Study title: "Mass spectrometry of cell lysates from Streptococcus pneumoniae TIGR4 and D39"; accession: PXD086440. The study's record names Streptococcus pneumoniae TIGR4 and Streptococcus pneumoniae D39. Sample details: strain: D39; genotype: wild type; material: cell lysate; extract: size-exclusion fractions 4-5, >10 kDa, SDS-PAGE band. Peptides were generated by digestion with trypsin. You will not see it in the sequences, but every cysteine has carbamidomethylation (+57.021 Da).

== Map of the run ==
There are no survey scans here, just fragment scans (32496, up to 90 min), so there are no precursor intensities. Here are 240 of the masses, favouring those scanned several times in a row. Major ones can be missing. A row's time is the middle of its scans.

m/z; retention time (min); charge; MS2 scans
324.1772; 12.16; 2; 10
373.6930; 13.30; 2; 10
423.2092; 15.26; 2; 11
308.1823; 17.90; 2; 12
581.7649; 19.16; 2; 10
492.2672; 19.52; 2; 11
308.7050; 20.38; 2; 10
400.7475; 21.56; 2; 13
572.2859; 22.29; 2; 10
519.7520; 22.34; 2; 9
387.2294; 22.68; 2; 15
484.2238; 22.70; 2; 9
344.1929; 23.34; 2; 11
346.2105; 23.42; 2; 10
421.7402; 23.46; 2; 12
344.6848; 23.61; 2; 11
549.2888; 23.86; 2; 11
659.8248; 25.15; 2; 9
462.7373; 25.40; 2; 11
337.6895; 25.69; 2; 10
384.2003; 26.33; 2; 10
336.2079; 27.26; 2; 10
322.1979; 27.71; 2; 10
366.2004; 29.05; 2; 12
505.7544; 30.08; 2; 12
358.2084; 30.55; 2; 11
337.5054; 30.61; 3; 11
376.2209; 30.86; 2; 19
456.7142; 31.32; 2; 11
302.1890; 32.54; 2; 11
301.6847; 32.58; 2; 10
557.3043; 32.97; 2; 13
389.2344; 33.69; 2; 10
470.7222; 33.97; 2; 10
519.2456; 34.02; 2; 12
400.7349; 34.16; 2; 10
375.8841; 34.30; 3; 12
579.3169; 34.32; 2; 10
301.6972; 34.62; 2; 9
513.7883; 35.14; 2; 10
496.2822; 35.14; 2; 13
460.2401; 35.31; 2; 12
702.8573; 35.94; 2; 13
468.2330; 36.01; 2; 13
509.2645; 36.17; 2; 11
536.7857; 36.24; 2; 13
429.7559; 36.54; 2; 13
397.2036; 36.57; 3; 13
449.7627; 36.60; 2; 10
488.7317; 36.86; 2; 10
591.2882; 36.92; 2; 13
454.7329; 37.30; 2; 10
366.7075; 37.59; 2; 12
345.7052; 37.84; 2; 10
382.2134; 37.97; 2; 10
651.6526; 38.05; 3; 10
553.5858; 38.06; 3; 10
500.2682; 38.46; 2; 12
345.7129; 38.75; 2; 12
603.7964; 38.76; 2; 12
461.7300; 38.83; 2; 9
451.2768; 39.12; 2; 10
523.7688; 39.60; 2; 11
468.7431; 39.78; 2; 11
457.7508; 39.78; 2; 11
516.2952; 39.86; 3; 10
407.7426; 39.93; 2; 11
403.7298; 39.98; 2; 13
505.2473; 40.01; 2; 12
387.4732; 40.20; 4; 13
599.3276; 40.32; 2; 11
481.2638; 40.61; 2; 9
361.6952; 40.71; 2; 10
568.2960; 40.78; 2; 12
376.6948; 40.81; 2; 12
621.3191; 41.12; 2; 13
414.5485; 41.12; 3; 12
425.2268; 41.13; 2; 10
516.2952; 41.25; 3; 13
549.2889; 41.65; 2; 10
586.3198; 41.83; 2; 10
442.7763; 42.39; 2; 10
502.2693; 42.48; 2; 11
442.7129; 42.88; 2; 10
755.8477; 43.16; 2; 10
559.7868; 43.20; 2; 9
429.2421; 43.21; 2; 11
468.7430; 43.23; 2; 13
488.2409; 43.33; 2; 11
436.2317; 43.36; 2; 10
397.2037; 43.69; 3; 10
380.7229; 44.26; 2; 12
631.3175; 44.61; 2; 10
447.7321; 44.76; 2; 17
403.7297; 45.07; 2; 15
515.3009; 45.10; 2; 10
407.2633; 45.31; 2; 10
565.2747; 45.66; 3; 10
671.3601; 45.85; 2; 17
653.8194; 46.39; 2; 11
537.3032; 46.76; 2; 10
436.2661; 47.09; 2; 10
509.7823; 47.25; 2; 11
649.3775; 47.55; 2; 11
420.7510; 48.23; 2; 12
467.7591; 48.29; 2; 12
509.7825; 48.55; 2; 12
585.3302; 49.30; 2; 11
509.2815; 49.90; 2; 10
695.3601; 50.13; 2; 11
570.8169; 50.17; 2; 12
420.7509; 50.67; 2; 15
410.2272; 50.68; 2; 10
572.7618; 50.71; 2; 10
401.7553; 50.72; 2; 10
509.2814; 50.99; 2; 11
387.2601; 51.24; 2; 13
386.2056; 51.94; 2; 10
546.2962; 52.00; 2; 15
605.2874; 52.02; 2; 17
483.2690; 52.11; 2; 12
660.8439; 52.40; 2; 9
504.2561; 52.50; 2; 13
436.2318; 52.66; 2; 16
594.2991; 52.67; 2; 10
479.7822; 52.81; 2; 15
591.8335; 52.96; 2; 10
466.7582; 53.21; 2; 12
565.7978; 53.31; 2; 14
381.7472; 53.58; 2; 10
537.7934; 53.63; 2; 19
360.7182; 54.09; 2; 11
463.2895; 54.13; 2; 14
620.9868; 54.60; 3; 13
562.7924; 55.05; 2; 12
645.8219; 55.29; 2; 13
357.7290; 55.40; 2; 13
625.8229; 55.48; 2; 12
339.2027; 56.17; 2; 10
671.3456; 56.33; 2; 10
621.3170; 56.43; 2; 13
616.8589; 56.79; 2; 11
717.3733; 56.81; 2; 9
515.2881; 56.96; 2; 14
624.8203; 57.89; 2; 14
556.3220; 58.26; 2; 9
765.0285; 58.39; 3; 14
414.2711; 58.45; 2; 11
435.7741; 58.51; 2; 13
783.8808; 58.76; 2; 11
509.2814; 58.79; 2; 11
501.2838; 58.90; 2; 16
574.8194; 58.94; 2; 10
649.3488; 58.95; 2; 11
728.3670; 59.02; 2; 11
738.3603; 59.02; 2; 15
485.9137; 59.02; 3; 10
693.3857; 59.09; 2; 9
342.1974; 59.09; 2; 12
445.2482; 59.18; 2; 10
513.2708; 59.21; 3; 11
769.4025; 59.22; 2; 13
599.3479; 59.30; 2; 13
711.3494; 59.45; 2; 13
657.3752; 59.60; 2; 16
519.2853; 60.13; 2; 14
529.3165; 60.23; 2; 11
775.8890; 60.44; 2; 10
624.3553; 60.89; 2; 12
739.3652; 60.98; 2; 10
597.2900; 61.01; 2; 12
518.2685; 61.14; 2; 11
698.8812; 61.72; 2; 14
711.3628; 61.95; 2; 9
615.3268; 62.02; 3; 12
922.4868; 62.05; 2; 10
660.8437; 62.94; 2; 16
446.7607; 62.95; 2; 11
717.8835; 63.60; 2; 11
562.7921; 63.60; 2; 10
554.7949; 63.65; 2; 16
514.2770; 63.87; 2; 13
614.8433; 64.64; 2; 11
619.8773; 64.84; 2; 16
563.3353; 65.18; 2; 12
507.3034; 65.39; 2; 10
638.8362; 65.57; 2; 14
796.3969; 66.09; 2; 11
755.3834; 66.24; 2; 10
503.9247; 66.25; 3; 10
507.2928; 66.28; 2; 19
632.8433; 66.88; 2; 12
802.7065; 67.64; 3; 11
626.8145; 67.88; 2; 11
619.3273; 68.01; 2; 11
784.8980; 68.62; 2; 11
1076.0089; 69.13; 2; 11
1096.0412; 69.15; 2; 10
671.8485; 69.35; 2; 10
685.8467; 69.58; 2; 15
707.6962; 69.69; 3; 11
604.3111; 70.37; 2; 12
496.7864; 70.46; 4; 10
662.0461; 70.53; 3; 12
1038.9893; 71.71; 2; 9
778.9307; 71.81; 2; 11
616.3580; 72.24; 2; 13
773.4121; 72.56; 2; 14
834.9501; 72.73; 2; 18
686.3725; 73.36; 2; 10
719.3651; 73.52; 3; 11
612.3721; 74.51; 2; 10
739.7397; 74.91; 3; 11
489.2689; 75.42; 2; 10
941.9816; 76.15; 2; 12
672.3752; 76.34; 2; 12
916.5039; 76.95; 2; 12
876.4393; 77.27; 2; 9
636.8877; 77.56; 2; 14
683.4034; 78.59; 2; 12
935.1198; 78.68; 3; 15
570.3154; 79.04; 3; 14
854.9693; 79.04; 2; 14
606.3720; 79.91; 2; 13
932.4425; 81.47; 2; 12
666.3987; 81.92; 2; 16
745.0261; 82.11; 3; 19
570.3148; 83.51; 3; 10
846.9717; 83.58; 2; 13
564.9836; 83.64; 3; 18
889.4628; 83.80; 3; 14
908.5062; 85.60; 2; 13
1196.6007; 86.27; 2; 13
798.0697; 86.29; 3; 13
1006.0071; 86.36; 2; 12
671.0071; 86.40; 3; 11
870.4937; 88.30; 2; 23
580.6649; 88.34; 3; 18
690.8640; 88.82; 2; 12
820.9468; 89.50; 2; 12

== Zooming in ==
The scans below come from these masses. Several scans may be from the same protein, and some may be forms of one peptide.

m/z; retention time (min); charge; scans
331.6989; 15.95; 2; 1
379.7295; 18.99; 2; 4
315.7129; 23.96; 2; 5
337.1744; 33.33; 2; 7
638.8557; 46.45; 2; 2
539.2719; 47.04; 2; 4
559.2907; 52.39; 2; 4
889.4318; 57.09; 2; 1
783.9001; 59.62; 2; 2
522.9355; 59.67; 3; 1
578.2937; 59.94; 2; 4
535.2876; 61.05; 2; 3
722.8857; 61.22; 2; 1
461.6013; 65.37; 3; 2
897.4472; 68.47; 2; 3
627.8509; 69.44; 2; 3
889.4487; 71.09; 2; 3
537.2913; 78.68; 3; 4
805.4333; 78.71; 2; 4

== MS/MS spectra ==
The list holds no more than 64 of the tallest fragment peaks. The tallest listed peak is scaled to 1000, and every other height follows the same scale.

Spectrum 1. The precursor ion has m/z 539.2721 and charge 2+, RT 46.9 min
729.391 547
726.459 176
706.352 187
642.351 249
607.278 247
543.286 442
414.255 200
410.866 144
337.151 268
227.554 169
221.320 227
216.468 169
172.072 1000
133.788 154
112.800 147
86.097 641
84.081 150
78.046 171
Leading candidate: GNLSVEVM[+15.9949]GR 0.90
Protein: Glucose-1-phosphate thymidylyltransferase (cps2L, Q9ZIH6)
Marked peaks: immonium L/I (86.097) | b2 (172.072) | y5-CH4SO (543.286) | y5 (607.278) | y6 (706.352) | y7-CH4SO (729.391)

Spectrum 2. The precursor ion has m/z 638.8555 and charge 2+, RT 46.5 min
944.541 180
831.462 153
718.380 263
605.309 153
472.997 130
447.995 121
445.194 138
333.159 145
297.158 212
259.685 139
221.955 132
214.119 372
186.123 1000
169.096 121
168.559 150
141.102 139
Leading candidate: M[+15.9949]KGIILAGGSGTR 0.90
Protein: Glucose-1-phosphate thymidylyltransferase (cps2L, Q9ZIH6)
Marked peaks: b3 (333.159) | y7 (605.309) | y8 (718.380) | y9 (831.462) | b10 (944.541)

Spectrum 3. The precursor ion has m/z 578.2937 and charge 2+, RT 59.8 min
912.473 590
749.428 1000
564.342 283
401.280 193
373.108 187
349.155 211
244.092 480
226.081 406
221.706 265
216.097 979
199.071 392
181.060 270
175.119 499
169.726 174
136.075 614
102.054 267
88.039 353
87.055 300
Leading candidate: NEYGQYLLR 0.99
Protein: Glucose-1-phosphate thymidylyltransferase (cps2L, Q9ZIH6)
Marked peaks: a1 (87.055) | immonium E (102.054) | immonium Y (136.075) | y1 (175.119) | a2 (216.097) | b2-H2O (226.081) | b2 (244.092) | y3 (401.280) | y4 (564.342) | y6 (749.428)

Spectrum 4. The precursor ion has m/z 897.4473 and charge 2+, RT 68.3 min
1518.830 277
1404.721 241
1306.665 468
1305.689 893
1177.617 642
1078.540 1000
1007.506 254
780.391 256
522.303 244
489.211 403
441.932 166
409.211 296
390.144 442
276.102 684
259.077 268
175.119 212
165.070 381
Leading candidate: M[+15.9949]QNVQVANLEEIAYR 0.99
Protein: Glucose-1-phosphate thymidylyltransferase (cps2L, Q9ZIH6)
Marked peaks: y1 (175.119) | b2-NH3 (259.077) | b2 (276.102) | b3 (390.144) | b4 (489.211) | y4 (522.303) | y6 (780.391) | y8 (1007.506) | y9 (1078.540) | y10 (1177.617) | y11 (1305.689) | y12 (1404.721)

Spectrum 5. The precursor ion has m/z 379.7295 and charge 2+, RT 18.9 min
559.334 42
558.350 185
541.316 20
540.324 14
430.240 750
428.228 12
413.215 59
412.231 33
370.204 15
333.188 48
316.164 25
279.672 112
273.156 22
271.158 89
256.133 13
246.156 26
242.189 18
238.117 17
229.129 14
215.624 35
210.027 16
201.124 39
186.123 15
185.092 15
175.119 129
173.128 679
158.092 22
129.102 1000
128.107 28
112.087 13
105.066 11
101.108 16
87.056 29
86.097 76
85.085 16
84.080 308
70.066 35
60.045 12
Leading candidate: SIKPSAR 0.98
Protein: Glucose-1-phosphate thymidylyltransferase (cps2L, Q9ZIH6)
Marked peaks: a1 (60.045) | immonium P (70.066) | immonium K-NH3 (84.080) | immonium K-NH3 13C (85.085) | immonium L/I (86.097) | immonium K (101.108) | immonium R-NH3 (112.087) | y1-NH3 (158.092) | a2 (173.128) | y1 (175.119) | int(PS) (185.092) | b2 (201.124) | y4²⁺ (215.624) | y2-NH3 (229.129) | int(IK) (242.189) | y2 (246.156) | y5-NH3²⁺ (271.158) | y5²⁺ (279.672) | y3-NH3 (316.164) | y3 (333.188) | y4-H2O (412.231) | y4-NH3 (413.215) | y4 (430.240) | y5-H2O (540.324) | y5-NH3 (541.316)

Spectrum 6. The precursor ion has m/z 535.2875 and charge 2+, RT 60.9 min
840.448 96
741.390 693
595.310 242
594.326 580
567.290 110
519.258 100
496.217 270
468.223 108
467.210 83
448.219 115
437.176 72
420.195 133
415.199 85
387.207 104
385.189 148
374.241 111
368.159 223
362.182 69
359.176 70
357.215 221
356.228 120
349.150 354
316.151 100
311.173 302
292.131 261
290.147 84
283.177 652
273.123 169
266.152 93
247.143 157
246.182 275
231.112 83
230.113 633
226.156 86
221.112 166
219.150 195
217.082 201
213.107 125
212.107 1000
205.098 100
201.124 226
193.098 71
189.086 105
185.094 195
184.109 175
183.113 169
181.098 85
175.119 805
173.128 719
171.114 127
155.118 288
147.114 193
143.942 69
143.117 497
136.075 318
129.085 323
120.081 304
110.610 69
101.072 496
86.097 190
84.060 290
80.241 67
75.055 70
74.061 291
Leading candidate: GATVFGYQVK 0.99
Protein: Glucose-1-phosphate thymidylyltransferase (cps2L, Q9ZIH6)
Marked peaks: immonium T (74.061) | a2 (101.072) | immonium F (120.081) | immonium Y (136.075) | y1 (147.114) | b3-H2O (212.107) | b3 (230.113) | y2 (246.182) | b4-H2O (311.173) | int(GYQ) (349.150) | y3-H2O (356.228) | y3-NH3 (357.215) | int(FGY) (368.159) | y3 (374.241) | int(GYQV) (448.219) | int(FGYQ) (496.217) | y5 (594.326) | y6 (741.390) | y7 (840.448)

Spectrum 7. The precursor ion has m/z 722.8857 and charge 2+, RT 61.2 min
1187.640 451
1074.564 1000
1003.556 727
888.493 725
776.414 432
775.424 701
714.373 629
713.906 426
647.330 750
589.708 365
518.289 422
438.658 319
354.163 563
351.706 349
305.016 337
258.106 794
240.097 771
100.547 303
Leading candidate: QEIADLKEELTR 0.99
Protein: Cell cycle protein GpsB (gpsB, Q04M95)
Marked peaks: b2-H2O (240.097) | b2 (258.106) | b3-NH3 (354.163) | y4 (518.289) | y5 (647.330) | precursor-NH3²⁺ (714.373) | y6 (775.424) | y9 (1074.564)

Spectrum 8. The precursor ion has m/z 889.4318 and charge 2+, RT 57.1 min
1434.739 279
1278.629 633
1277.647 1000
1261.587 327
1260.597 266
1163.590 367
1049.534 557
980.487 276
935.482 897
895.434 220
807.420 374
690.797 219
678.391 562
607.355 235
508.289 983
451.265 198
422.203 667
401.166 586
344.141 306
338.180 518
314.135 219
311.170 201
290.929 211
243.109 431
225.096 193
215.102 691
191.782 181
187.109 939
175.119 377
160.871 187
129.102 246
Leading candidate: DVEGVNNNGAEAVGLYR with an M+1 precursor 0.90
Protein: Phosphoenolpyruvate-protein phosphotransferase (ptsI, A0A0H2ZMY1)
Marked peaks: y1 (175.119) | a2 (187.109) | b2 (215.102) | int(NGA) (243.109) | y2 (338.180) | b3 (344.141) | b4 (401.166) | y3 (451.265) | y4 (508.289) | y5 (607.355) | y6 (678.391) | y9 (935.482) | y10 (1049.534) | y11 (1163.590) | y12-NH3 (1260.597)

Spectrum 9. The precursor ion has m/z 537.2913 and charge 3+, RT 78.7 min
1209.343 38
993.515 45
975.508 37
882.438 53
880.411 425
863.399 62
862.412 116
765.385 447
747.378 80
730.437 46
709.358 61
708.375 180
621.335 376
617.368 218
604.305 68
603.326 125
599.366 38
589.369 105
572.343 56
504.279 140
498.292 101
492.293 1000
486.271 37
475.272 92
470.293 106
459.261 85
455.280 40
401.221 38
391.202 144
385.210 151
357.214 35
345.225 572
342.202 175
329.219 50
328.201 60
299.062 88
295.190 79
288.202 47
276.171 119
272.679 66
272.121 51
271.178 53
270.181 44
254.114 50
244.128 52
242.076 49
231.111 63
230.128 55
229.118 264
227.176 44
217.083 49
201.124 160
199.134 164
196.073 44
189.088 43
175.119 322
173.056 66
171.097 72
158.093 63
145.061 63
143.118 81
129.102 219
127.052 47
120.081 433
Leading candidate: FKDLLLDGSEFGIR 0.98
Protein: Glucose-1-phosphate thymidylyltransferase (cps2L, Q9ZIH6)
Marked peaks: immonium F (120.081) | int(GS-H2O) (127.052) | int(GS) (145.061) | y1-NH3 (158.093) | int(DG) (173.056) | y1 (175.119) | int(SE-CO) (189.088) | int(DL-CO) (201.124) | int(SE) (217.083) | int(LL) (227.176) | int(DL) (229.118) | b4-NH3²⁺ (244.128) | y2-NH3 (271.178) | b2 (276.171) | y2 (288.202) | y3-NH3 (328.201) | int(DLL) (342.202) | y3 (345.225) | b6-NH3²⁺ (357.214) | b3 (391.202) | y4-NH3 (475.272) | b4-H2O (486.271) | y4 (492.293) | b4 (504.279) | a5 (589.369) | b5-H2O (599.366) | y5-H2O (603.326) | y5-NH3 (604.305) | b5 (617.368) | y5 (621.335) | y6 (708.375) | b13-H2O²⁺ (709.358) | b6 (730.437) | y7-H2O (747.378) | y7 (765.385) | y8-H2O (862.412) | y8-NH3 (863.399) | y8 (880.411) | y9-H2O (975.508) | y9 (993.515)

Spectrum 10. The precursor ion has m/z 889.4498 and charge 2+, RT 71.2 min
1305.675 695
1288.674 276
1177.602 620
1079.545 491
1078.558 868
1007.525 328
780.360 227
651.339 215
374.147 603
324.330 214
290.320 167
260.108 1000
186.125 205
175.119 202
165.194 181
Compared with scan 4, this peptide measures about 16.00 Da lighter. Shared peaks include that scan's y1, y8, y9, y10 and y11. Shifted by that mass: that scan's b2 to 260.108, b3 to 374.147.
Leading candidate: MQNVQVANLEEIAYR 0.99
Protein: Glucose-1-phosphate thymidylyltransferase (cps2L, Q9ZIH6)
Marked peaks: y1 (175.119) | b2 (260.108) | b3 (374.147) | y5 (651.339) | y8 (1007.525) | y9 (1078.558) | y10 (1177.602) | y11-NH3 (1288.674) | y11 (1305.675)

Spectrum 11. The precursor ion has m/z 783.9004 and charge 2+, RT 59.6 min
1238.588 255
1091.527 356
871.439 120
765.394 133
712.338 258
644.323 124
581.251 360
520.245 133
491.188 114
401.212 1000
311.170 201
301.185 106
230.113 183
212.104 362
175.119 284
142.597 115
Leading candidate: GATVFGYQVKDPER 0.90
Protein: Glucose-1-phosphate thymidylyltransferase (cps2L, Q9ZIH6)
Marked peaks: y1 (175.119) | b3-H2O (212.104) | b3 (230.113) | b4-H2O (311.170) | y3 (401.212) | y9 (1091.527)

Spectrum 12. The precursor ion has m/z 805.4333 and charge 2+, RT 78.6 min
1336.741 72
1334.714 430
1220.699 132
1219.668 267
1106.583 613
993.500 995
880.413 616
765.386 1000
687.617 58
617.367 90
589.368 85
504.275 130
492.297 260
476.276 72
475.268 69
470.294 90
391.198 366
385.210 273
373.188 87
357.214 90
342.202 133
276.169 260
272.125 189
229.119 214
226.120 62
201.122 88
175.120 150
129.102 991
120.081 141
Same neutral mass as scan 9, at another charge and at about the same time. Recurring here: that scan's b3, b4, b5, y1, y4, y7, y8 and y9.
Leading candidate: FKDLLLDGSEFGIR 0.99
Protein: Glucose-1-phosphate thymidylyltransferase (cps2L, Q9ZIH6)
Marked peaks: immonium F (120.081) | y1 (175.120) | int(DL-CO) (201.122) | int(DL) (229.119) | b2 (276.169) | int(DLL) (342.202) | int(KDL) (357.214) | b3-H2O (373.188) | b3 (391.198) | int(KDLL) (470.294) | y4-NH3 (475.268) | y4 (492.297) | b4 (504.275) | a5 (589.368) | b5 (617.367) | y7 (765.386) | y8 (880.413) | y9 (993.500) | y10 (1106.583) | y11 (1219.668) | y12 (1334.714)

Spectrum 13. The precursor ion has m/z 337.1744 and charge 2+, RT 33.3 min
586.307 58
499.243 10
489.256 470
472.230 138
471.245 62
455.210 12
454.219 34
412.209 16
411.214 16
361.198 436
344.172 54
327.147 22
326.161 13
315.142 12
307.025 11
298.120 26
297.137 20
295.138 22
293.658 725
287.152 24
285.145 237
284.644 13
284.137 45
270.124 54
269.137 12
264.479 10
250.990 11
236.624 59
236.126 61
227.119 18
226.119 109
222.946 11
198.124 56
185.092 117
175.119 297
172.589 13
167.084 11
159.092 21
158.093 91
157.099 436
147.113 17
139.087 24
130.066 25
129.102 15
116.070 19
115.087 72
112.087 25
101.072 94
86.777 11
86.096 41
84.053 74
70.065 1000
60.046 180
Leading candidate: no reliable match

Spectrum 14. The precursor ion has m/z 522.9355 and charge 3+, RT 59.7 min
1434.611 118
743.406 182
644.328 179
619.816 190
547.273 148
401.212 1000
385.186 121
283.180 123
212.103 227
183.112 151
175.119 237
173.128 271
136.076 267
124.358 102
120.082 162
Leading candidate: GATVFGYQVKDPER 0.90
Protein: Glucose-1-phosphate thymidylyltransferase (cps2L, Q9ZIH6)
Marked peaks: immonium F (120.082) | immonium Y (136.076) | y1 (175.119) | b3-H2O (212.103) | y3 (401.212) | y10²⁺ (619.816) | y5 (644.328) | y6 (743.406)

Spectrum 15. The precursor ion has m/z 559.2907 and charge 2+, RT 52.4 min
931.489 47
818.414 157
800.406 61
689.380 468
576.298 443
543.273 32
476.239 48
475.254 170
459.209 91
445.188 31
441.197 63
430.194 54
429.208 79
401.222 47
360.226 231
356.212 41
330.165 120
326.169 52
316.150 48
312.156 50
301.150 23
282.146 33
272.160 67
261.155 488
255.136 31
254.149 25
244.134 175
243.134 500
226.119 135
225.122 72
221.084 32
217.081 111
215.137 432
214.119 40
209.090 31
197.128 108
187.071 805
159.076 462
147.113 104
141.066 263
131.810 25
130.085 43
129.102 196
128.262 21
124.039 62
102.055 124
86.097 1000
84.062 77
Leading candidate: GELEITDVNK 0.99
Protein: Glucose-1-phosphate thymidylyltransferase (cps2L, Q9ZIH6)
Marked peaks: immonium L/I (86.097) | immonium E (102.055) | y1-H2O (129.102) | y1-NH3 (130.085) | y1 (147.113) | a2 (159.076) | b2 (187.071) | int(IT-H2O) (197.128) | int(VN) (214.119) | int(IT) (215.137) | int(TD) (217.081) | int(EL-H2O) (225.122) | int(EL) (243.134) | y2 (261.155) | a3 (272.160) | b3-H2O (282.146) | int(ITD-H2O) (312.156) | int(TDV) (316.150) | int(ITD) (330.165) | y3 (360.226) | int(TDVN) (430.194) | int(EITD) (459.209) | y4 (475.254) | y5 (576.298) | y6 (689.380) | y7-H2O (800.406) | y7 (818.414)

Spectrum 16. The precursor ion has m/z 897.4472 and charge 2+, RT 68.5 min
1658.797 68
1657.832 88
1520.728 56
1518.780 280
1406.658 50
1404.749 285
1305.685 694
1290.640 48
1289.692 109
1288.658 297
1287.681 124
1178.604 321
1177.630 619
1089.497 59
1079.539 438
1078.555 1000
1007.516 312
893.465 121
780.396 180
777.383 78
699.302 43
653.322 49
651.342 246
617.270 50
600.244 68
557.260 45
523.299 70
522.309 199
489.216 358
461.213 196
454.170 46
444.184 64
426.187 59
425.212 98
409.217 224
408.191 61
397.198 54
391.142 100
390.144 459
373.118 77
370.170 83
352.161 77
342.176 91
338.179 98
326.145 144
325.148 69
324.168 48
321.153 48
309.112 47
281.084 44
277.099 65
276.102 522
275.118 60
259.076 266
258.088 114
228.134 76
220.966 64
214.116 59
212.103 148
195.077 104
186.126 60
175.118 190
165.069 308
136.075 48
Same precursor as scan 4 and at about the same time. The peaks in common include scan 4's y1, y4, y6, y8, y9, y10, y11 and y12.
Leading candidate: M[+15.9949]QNVQVANLEEIAYR 0.99
Protein: Glucose-1-phosphate thymidylyltransferase (cps2L, Q9ZIH6)
Marked peaks: immonium Y (136.075) | y1 (175.118) | b2-CH4SO (212.103) | int(VQ) (228.134) | b2-H2O (258.088) | b2-NH3 (259.076) | b2 (276.102) | y2-NH3 (321.153) | b3-CH4SO (326.145) | y2 (338.179) | int(QNV) (342.176) | b3-NH3 (373.118) | b3 (390.144) | y3 (409.217) | b4-CH4SO (425.212) | b4 (489.216) | y4 (522.309) | b5-NH3 (600.244) | b5 (617.270) | y5 (651.342) | b6-NH3 (699.302) | y6 (780.396) | y7 (893.465) | y8 (1007.516) | y9 (1078.555) | y10 (1177.630) | y11-H2O (1287.681) | y11-NH3 (1288.658) | y11 (1305.685) | y12 (1404.749) | y13 (1518.780)

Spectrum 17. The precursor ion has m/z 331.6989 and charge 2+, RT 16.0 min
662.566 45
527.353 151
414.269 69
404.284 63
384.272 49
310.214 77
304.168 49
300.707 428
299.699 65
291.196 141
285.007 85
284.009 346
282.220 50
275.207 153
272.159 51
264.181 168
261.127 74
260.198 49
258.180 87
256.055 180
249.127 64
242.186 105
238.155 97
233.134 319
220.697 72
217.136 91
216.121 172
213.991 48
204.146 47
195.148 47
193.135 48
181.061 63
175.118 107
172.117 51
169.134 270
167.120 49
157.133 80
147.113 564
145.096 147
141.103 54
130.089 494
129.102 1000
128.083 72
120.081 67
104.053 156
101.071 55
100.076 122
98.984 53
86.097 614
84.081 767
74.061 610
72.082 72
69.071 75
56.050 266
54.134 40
Leading candidate: no confident match

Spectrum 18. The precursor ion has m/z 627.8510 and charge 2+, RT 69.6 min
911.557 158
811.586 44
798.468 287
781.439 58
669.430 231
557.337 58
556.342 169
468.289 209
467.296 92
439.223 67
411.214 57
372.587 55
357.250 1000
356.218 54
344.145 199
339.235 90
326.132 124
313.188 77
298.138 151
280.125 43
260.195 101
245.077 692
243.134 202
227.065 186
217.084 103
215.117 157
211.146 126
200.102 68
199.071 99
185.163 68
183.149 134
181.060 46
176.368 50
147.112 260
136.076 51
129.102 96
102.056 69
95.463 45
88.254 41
Leading candidate: EDVLELAQPLK 0.99
Protein: Glucose-1-phosphate thymidylyltransferase (cps2L, Q9ZIH6)
Marked peaks: a1 (102.056) | y1-H2O (129.102) | y1 (147.112) | int(PL-CO) (183.149) | int(AQ) (200.102) | int(PL) (211.146) | a2 (217.084) | b2-H2O (227.065) | int(LE) (243.134) | b2 (245.077) | y2 (260.195) | int(LAQ) (313.188) | b3-H2O (326.132) | b3 (344.145) | int(LEL) (356.218) | y3 (357.250) | b4-H2O (439.223) | y4-H2O (467.296) | y5 (556.342) | y6 (669.430) | y7-NH3 (781.439) | y7 (798.468) | y8 (911.557)

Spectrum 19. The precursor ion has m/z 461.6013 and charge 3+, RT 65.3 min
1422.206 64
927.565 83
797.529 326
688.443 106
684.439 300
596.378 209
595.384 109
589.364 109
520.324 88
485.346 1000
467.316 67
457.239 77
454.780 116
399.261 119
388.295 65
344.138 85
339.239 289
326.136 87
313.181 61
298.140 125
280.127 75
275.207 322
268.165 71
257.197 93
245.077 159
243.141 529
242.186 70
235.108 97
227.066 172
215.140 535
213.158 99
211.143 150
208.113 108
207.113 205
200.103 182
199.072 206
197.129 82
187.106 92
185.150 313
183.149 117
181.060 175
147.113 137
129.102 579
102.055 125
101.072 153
Compared with scan 18, this peptide measures about 128.09 Da heavier. The peaks in common include that scan's b2 and y1. Shifted by that mass: scan 18's y2 to 388.295 (y3 here), y3 to 485.346 (y4 here), y5 to 684.439 (y6 here), y6 to 797.529 (y7 here).
Leading candidate: EDVLELAQPLKK 0.99
Protein: Glucose-1-phosphate thymidylyltransferase (cps2L, Q9ZIH6)
Marked peaks: immonium Q (101.072) | a1 (102.055) | y1-H2O (129.102) | y1 (147.113) | b2-H2O (227.066) | b2 (245.077) | y2-H2O (257.197) | y2 (275.207) | b3-H2O (326.136) | int(PLK) (339.239) | y3 (388.295) | y7²⁺ (399.261) | y8-H2O²⁺ (454.780) | y4 (485.346) | y9²⁺ (520.324) | y5-NH3 (596.378) | y6 (684.439) | y7 (797.529)

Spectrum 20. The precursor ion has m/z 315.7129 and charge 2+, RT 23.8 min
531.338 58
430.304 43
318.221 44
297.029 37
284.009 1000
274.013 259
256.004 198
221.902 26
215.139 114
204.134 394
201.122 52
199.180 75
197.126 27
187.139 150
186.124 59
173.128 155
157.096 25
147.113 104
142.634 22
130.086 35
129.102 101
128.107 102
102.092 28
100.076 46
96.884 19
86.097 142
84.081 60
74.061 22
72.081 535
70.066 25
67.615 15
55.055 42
Leading candidate: not identified

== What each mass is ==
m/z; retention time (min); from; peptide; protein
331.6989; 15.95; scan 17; unlabelled; -
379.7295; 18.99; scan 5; SIKPSAR; cps2L
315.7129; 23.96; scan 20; unlabelled; -
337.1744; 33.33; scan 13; unlabelled; -
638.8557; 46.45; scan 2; M[+15.9949]KGIILAGGSGTR; cps2L
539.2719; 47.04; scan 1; GNLSVEVM[+15.9949]GR; cps2L
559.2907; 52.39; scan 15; GELEITDVNK; cps2L
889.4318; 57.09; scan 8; DVEGVNNNGAEAVGLYR with an M+1 precursor; ptsI
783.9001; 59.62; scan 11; GATVFGYQVKDPER; cps2L
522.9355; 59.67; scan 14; GATVFGYQVKDPER; cps2L
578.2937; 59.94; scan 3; NEYGQYLLR; cps2L
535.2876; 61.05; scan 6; GATVFGYQVK; cps2L
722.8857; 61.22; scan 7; QEIADLKEELTR; gpsB
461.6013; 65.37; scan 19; EDVLELAQPLKK; cps2L
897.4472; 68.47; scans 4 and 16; M[+15.9949]QNVQVANLEEIAYR; cps2L
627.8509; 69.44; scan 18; EDVLELAQPLK; cps2L
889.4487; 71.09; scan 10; MQNVQVANLEEIAYR; cps2L
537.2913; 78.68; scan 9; FKDLLLDGSEFGIR; cps2L
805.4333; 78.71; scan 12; FKDLLLDGSEFGIR; cps2L

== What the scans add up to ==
- Scans 1, 2, 3, 4, 5, 6, 9, 10, 11, 12, 14, 15, 16, 18 and 19: 11 peptides of Glucose-1-phosphate thymidylyltransferase (cps2L, Q9ZIH6). These scans cover residues 1-13, 61-74, 129-142, 186-202, 208-217, 243-257 and 264-284 of its 289 residues.